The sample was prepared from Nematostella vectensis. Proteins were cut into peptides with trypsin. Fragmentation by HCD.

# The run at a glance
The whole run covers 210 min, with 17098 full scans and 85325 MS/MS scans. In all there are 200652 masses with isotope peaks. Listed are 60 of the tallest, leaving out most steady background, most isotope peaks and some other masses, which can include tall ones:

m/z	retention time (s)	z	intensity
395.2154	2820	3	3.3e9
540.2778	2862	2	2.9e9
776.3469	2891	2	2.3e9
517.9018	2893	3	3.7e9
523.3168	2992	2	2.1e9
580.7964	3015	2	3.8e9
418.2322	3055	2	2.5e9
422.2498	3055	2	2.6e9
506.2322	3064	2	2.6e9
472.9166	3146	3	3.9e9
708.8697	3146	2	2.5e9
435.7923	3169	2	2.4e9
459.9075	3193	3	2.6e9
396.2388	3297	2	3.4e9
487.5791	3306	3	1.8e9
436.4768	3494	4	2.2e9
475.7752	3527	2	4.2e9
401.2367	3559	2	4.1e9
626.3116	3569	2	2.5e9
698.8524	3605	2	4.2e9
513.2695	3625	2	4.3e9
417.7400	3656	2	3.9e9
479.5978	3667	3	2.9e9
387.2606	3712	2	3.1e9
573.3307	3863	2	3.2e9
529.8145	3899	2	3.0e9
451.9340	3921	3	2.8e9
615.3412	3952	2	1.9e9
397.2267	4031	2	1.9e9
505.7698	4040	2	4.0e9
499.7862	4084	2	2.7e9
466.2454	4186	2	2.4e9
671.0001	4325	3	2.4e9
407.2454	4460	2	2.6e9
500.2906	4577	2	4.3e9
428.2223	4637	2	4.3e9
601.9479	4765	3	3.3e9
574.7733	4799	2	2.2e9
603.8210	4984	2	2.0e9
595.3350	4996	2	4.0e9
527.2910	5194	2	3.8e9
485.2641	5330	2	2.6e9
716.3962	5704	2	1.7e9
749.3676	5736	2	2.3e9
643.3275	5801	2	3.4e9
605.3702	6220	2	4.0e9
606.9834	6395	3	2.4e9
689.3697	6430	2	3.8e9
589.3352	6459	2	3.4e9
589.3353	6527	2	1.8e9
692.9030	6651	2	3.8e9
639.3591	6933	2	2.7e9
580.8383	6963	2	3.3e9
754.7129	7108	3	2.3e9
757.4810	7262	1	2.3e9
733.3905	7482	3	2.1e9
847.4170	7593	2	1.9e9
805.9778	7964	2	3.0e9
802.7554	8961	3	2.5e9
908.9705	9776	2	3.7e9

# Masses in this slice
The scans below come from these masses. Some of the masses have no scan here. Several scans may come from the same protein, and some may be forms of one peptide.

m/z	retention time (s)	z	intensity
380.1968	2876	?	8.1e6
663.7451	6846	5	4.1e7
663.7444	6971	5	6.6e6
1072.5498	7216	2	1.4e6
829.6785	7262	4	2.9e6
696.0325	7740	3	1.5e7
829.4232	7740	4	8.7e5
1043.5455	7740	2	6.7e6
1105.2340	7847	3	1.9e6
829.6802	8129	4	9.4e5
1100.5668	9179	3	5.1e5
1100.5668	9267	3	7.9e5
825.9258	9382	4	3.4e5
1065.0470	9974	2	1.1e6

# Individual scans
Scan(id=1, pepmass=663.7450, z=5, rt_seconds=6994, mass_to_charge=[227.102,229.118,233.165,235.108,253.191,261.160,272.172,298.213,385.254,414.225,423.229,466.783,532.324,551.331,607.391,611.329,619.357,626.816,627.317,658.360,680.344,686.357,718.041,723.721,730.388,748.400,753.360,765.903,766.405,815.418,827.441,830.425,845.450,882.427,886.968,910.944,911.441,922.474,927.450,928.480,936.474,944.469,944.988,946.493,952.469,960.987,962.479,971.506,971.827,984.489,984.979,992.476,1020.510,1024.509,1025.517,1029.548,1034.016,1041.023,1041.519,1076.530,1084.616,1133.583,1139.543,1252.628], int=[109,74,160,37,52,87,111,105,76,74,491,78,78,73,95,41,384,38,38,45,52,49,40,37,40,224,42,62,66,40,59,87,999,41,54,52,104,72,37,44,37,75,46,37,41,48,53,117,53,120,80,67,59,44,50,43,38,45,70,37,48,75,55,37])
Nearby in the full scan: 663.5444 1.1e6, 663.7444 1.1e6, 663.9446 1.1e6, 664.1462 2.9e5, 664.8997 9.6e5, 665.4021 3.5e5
Call: LAIFSDK(+42.01)FQTGLDLEFNKM(+15.99)NVPESFLPR
Match probability: 20%
Other possibilities: LAIFSDKFQTGLDLEFNK(+42.01)M(+15.99)NVPESFLPR [10%]; (+42.01)-LAIFSDKFQTGLDLEFNKM(+15.99)NVPESFLPR [5%]
Marked peaks (top candidate):
227.102  int. PE
229.118  int. LD
233.165  int. IF-28
235.108  int. FS
261.160  int. IF
272.172  y2
298.213  b3
385.254  y3
414.225  y7-18^2+
423.229  y7^2+
532.324  y4
619.357  y5
730.388  y6-18
748.400  y6
827.441  y7-18
845.450  y7
1024.509  y17-17^2+

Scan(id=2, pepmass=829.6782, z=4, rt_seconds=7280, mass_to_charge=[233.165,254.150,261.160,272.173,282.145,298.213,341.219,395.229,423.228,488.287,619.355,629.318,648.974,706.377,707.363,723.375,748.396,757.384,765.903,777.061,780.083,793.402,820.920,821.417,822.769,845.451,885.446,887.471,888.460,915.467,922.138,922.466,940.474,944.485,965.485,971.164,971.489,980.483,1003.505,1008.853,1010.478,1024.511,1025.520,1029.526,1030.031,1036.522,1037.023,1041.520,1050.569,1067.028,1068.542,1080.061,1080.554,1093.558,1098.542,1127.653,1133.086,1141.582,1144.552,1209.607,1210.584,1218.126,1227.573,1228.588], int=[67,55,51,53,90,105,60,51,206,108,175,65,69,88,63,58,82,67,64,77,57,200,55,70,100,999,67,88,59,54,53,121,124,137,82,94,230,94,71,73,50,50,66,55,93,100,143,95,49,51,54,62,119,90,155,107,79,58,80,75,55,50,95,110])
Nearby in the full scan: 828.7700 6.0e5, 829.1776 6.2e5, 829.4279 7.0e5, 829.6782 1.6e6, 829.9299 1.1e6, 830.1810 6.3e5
Call: (+43.01)-LAIFSDKFQTGLDLEFNKM(+15.99)NVPESFLPR
Match probability: 35%
Marked peaks:
272.173  y2
341.219  b3
423.228  y7^2+
488.287  b4
619.355  y5
748.396  y6
845.451  y7
1024.511  y17-17^2+
1041.520  y9-17
1093.558  b9

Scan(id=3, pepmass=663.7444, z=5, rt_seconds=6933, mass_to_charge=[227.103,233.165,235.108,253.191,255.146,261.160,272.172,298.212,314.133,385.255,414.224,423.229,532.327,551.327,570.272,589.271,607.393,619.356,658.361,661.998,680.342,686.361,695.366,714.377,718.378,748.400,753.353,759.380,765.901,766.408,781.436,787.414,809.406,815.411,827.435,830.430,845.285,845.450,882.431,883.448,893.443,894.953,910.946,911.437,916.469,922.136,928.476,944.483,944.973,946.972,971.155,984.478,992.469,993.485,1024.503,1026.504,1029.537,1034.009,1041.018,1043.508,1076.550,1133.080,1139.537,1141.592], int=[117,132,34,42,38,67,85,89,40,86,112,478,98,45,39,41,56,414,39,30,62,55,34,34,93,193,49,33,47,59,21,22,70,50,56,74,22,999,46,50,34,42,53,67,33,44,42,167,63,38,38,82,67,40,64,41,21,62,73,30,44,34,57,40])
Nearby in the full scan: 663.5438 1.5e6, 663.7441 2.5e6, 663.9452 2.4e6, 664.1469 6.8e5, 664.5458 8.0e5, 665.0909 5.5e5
Call: LAIFSDK(+42.01)FQTGLDLEFNKM(+15.99)NVPESFLPR
Match probability: 15%
Other possibilities: LAIFSDKFQTGLDLEFNK(+42.01)M(+15.99)NVPESFLPR [10%]
Marked peaks (top candidate):
227.103  int. PE
233.165  int. IF-28
235.108  int. FS
255.146  y2-17
261.160  int. IF
272.172  y2
298.212  b3
314.133  int. PES
385.255  y3
414.224  y7-18^2+
423.229  y7^2+
532.327  y4
619.356  y5
748.400  y6
787.414  b14-18^2+
827.435  y7-18
845.450  y7
1024.503  y17-17^2+
1141.592  y10-64

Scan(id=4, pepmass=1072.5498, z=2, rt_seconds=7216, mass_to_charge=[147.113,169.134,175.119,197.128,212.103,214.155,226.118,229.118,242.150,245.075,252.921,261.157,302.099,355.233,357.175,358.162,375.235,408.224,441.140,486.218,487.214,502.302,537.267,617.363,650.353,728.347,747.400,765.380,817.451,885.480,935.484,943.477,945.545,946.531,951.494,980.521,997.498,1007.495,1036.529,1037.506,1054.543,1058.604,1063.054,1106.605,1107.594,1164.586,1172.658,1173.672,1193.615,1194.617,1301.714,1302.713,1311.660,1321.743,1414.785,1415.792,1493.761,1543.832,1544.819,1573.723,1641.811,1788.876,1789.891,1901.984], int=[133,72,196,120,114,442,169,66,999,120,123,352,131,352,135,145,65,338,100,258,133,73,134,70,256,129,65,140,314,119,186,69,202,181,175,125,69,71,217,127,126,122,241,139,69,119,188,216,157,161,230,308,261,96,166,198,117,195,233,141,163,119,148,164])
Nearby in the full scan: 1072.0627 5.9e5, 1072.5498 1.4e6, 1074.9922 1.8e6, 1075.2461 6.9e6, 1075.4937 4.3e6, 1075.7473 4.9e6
Call: unidentified

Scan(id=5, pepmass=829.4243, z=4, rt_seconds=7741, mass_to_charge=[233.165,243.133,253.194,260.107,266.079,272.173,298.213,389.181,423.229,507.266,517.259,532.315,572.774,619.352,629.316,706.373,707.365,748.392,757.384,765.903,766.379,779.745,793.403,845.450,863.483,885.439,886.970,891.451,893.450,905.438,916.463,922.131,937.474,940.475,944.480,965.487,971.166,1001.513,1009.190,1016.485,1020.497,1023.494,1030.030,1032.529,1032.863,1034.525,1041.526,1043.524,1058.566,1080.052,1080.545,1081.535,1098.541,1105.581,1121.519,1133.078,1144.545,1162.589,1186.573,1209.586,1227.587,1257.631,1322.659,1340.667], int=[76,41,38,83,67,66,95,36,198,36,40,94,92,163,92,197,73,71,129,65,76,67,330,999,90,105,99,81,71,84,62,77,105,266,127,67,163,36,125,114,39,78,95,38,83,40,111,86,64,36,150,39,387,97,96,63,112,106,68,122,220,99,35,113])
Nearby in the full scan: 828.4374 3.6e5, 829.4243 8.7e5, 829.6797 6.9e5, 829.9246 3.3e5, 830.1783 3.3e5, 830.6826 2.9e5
Call: LAIFSDKFQTGLDLEFNK(+58.01)MNVPESFLPR
Match probability: 25%
Other possibilities: LAIFSDK(+58.01)FQTGLDLEFNKMNVPESFLPR [5%]
Marked peaks (top candidate):
272.173  y2
298.213  b3
423.229  y7^2+
532.315  b5
619.352  y5
748.392  y6
845.450  y7
1041.526  y9-17
1058.566  y9
1133.078  y19^2+

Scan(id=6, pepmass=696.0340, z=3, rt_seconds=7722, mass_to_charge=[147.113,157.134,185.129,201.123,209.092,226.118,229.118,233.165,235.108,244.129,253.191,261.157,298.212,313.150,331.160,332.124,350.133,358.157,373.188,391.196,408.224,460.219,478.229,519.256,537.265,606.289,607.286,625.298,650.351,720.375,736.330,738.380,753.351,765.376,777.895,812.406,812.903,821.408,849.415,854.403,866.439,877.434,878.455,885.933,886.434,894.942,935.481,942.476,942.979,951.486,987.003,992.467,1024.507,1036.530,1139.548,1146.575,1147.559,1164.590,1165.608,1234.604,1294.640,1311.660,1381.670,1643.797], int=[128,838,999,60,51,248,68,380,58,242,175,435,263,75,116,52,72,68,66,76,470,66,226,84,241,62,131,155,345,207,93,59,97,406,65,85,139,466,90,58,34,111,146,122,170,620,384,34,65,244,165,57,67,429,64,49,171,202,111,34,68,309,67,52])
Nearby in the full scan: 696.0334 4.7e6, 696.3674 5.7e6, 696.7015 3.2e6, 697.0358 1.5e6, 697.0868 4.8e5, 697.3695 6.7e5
Call: LAIFSDKFQTGLDLEFNK
Match probability: 99%
Marked peaks:
147.113  y1
157.134  a2
185.129  b2
201.123  int. LD-28
229.118  int. LD
235.108  int. FS
244.129  y2-17
261.157  y2
298.212  b3
313.150  int. SDK-18
331.160  int. SDK
332.124  int. FSD-18
350.133  int. FSD
358.157  int. DLE
391.196  y3-17
408.224  y3
478.229  int. FSDK
519.256  y4-18
537.265  y4
650.351  y5
720.375  y12^2+
765.376  y6
777.895  y13^2+
812.406  y14-18^2+
812.903  y14-17^2+
821.408  y14^2+
878.455  y7
885.933  y15-18^2+
886.434  y15-17^2+
894.942  y15^2+
935.481  y8
942.476  y16-18^2+
942.979  y16-17^2+
951.486  y16^2+
987.003  y17^2+
1036.530  y9
1146.575  y10-18
1147.559  y10-17
1164.590  y10
1294.640  y11-17
1311.660  y11

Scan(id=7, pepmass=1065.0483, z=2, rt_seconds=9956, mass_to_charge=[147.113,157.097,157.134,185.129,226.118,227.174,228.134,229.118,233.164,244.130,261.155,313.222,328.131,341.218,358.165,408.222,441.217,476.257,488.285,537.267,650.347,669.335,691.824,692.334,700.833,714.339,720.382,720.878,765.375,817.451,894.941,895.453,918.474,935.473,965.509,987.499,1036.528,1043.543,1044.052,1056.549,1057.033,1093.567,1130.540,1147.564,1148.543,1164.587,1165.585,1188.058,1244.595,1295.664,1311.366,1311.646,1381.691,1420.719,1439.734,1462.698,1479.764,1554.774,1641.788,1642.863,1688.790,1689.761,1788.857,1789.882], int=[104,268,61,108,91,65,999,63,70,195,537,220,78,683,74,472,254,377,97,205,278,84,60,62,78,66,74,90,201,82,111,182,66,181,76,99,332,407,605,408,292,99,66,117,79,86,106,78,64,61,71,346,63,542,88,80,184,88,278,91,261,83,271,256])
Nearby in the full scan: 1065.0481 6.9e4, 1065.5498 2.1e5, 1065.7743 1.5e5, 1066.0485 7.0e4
Compared with scan 6, the neutral mass is about 43.00 Da heavier. Shared peaks include scan 6's y5, y6, y8, y9, y10, y11, y12^2+ and y15^2+. Shifted by that mass: scan 6's b2 to 228.134, b3 to 341.218.
Call: (+43.01)-LAIFSDKFQTGLDLEFNK
Match probability: 90%
Marked peaks:
147.113  y1
157.097  b1
157.134  int. AI-28
185.129  int. AI
228.134  b2
229.118  int. LD
244.130  y2-17
261.155  y2
313.222  a3
341.218  b3
408.222  y3
488.285  b4
537.267  y4
650.347  y5
720.382  y12^2+
720.878  y12^2+ iso1
765.375  y6
894.941  y15^2+
935.473  y8
965.509  b8
1036.528  y9
1056.549  precursor-17^2+
1093.567  b9
1147.564  y10-17
1164.587  y10
1165.585  y10 iso1
1311.646  y11
1439.734  y12
1462.698  b13-17
1479.764  b13
1554.774  y13
1641.788  y14
1788.857  y15

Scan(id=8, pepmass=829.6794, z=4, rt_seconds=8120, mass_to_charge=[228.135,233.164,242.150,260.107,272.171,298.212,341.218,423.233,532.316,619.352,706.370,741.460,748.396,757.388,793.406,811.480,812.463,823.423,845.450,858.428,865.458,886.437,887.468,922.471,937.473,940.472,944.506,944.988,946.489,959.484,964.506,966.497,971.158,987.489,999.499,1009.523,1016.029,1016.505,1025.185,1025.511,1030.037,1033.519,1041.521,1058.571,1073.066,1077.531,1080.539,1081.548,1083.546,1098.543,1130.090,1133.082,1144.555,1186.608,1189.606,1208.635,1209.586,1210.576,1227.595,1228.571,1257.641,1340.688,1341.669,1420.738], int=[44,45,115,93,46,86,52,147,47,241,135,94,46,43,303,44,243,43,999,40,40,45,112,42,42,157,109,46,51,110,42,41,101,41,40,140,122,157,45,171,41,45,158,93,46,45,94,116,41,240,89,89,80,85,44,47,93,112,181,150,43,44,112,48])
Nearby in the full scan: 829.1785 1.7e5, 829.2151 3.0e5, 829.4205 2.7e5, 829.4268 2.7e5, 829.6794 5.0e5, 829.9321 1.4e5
Call: unassigned

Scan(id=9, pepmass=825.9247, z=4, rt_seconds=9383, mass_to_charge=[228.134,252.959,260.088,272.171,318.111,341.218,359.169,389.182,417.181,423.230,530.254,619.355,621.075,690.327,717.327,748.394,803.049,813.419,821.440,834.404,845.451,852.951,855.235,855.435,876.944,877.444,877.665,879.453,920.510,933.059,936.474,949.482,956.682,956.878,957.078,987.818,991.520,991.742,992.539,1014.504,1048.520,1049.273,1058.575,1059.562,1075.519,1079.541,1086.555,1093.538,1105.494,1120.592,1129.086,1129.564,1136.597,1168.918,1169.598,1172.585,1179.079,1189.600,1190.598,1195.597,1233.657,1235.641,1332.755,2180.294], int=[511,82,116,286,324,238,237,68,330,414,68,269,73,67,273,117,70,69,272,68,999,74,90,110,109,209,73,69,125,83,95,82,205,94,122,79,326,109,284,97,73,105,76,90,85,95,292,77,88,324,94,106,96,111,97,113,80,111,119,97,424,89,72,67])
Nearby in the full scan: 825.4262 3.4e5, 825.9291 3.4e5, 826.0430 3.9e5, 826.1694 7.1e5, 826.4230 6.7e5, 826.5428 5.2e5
Call: LAIFSDKFQTGLDLEFNK(+27.99)M(+15.99)NVPESFLPR
Match probability: 15%
Other possibilities: (+27.99)-LAIFSDKFQTGLDLEFNKM(+15.99)NVPESFLPR [10%]
Marked peaks (top candidate):
272.171  y2
423.230  y7^2+
619.355  y5
748.394  y6
845.451  y7
1048.520  b18^2+
1058.575  y9
1075.519  y18^2+
1179.079  b20^2+
1190.598  b11-18

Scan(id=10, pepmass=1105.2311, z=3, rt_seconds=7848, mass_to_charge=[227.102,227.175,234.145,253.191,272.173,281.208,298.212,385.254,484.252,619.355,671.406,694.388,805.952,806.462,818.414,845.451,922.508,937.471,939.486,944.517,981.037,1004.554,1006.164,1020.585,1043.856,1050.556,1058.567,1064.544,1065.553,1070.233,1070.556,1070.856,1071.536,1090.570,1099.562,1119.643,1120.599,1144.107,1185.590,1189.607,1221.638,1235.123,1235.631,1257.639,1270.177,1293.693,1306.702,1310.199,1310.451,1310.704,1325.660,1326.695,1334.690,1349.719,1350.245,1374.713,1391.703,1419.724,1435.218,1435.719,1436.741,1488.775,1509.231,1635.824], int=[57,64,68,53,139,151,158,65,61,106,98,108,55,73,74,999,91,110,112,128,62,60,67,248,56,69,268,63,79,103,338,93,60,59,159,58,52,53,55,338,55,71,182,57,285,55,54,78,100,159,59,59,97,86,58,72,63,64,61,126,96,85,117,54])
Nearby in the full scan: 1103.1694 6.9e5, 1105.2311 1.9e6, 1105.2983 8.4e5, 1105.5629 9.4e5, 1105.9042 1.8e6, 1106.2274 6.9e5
Compared with scan 6, the neutral mass is about 1227.59 Da heavier. The peaks in common include that scan's b3. Moved by the same mass, divided by the ion's charge: that scan's y1 to 1374.713 (y11 here), y2 to 1488.775 (y12 here), y3 to 1635.824 (y13 here), y14^2+ to 1435.218 (y24^2+ here).
Call: LAIFSDKFQTGLDLEFNK(+57.02)MNVPESFLPR
Match probability: 90%
Marked peaks:
227.102  int. PE
272.173  y2
298.212  b3
385.254  y3
619.355  y5
818.414  y13^2+
845.451  y7
922.508  b8
939.486  y15^2+
944.517  y8
1006.164  y25^3+
1043.856  y26^3+
1050.556  b9
1058.567  y9
1099.562  precursor-17^3+
1185.590  b20^2+
1189.607  y10
1235.123  b21^2+
1235.631  b21^2+ iso1
1325.660  y22-17^2+
1374.713  y11
1391.703  b24^2+
1419.724  b13-17
1435.218  y24^2+
1435.719  y24^2+ iso1
1436.741  b13
1488.775  y12
1635.824  y13

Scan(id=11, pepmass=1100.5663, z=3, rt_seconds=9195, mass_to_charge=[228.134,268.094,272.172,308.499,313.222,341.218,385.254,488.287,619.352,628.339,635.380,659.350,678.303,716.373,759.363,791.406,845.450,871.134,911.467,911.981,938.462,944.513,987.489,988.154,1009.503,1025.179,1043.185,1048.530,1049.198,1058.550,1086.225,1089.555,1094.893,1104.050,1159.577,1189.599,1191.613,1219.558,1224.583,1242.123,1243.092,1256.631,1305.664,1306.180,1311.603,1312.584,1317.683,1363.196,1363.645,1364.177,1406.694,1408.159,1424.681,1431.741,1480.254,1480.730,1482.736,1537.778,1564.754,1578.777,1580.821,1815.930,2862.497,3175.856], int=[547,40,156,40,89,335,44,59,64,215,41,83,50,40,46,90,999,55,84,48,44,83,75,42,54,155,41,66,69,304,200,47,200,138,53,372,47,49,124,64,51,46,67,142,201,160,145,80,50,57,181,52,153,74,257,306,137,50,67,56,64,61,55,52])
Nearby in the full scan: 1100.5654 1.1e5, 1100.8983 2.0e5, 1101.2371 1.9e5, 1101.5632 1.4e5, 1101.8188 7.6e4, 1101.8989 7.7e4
Compared with scan 10, the neutral mass is about 13.99 Da lighter. Recurring here: that scan's y2, y3, y5, y7, y8, y9 and y10.
Call: (+43.01)-LAIFSDKFQTGLDLEFNKMNVPESFLPR
Match probability: 85%
Marked peaks:
228.134  b2
272.172  y2
313.222  a3
341.218  b3
385.254  y3
488.287  b4
619.352  y5
659.350  y11^2+
716.373  y12^2+
845.450  y7
944.513  y8
1048.530  y27^3+
1058.550  y9
1094.893  precursor-17^3+
1104.050  y19^2+
1159.577  y20-17^2+
1189.599  y10
1305.664  y22^2+
1317.683  y11
1363.196  y23^2+
1406.694  y24^2+
1431.741  y12
1480.254  y25^2+

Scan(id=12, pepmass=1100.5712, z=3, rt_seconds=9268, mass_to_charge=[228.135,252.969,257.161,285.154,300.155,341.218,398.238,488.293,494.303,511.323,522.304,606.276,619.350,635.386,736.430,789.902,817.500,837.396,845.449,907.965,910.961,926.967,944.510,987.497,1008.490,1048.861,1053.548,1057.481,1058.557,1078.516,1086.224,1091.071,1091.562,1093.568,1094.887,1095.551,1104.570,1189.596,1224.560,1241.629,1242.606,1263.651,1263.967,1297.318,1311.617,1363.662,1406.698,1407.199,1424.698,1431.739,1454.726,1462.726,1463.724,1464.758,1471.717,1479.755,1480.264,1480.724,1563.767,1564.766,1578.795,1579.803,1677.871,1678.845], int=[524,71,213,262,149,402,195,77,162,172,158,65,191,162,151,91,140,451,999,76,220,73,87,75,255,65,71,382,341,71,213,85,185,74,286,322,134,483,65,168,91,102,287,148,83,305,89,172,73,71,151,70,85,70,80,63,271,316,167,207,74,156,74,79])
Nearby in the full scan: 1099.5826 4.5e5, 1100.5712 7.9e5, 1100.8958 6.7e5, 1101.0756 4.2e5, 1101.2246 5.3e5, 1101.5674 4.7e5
Same precursor as scan 11. The peaks in common include scan 11's y5, y7, y8, y9, y10, y12, y24^2+ and y25^2+.
Call: (+43.01)-LAIFSDKFQTGLDLEFNKMNVPESFLPR
Match probability: 85%
Marked peaks:
228.135  b2
341.218  b3
488.293  b4
619.350  y5
789.902  y13^2+
845.449  y7
910.961  y15^2+
944.510  y8
1053.548  y18^2+
1058.557  y9
1093.568  b9
1094.887  precursor-17^3+
1095.551  y19-17^2+
1189.596  y10
1241.629  y21^2+
1406.698  y24^2+
1407.199  y24^2+ iso1
1431.739  y12
1462.726  b13-17
1463.724  b13-17 iso1
1471.717  y25-17^2+
1479.755  b13
1480.264  y25^2+
1563.767  y27-17^2+
1578.795  y13

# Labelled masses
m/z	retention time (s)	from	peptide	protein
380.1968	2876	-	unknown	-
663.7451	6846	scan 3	LAIFSDK(+42.01)FQTGLDLEFNKM(+15.99)NVPESFLPR (only a guess)	Vitellogenin (A7S177), if the peptide is right
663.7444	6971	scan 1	LAIFSDK(+42.01)FQTGLDLEFNKM(+15.99)NVPESFLPR (only a guess)	Vitellogenin (A7S177), if the peptide is right
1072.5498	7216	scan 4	unknown	-
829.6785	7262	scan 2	(+43.01)-LAIFSDKFQTGLDLEFNKM(+15.99)NVPESFLPR (only a guess)	Vitellogenin (A7S177), if the peptide is right
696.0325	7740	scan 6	LAIFSDKFQTGLDLEFNK	Vitellogenin (A7S177)
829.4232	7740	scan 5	LAIFSDKFQTGLDLEFNK(+58.01)MNVPESFLPR (only a guess)	Vitellogenin (A7S177), if the peptide is right
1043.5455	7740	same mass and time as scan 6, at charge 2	LAIFSDKFQTGLDLEFNK	Vitellogenin (A7S177)
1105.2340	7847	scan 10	LAIFSDKFQTGLDLEFNK(+57.02)MNVPESFLPR	Vitellogenin (A7S177)
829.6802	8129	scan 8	unknown	-
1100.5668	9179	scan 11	(+43.01)-LAIFSDKFQTGLDLEFNKMNVPESFLPR	Vitellogenin (A7S177)
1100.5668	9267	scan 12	(+43.01)-LAIFSDKFQTGLDLEFNKMNVPESFLPR	Vitellogenin (A7S177)
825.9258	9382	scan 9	LAIFSDKFQTGLDLEFNK(+27.99)M(+15.99)NVPESFLPR (only a guess)	Vitellogenin (A7S177), if the peptide is right
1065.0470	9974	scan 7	(+43.01)-LAIFSDKFQTGLDLEFNK	Vitellogenin (A7S177)

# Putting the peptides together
- Scans 6, 7, 10, 11 and 12: 2 peptides of Vitellogenin (NEMVEDRAFT_v1g205229, A7S177). These scans cover residues 717-744 of its 1488 residues. Scans 1, 2, 3, 5 and 9 may belong here too.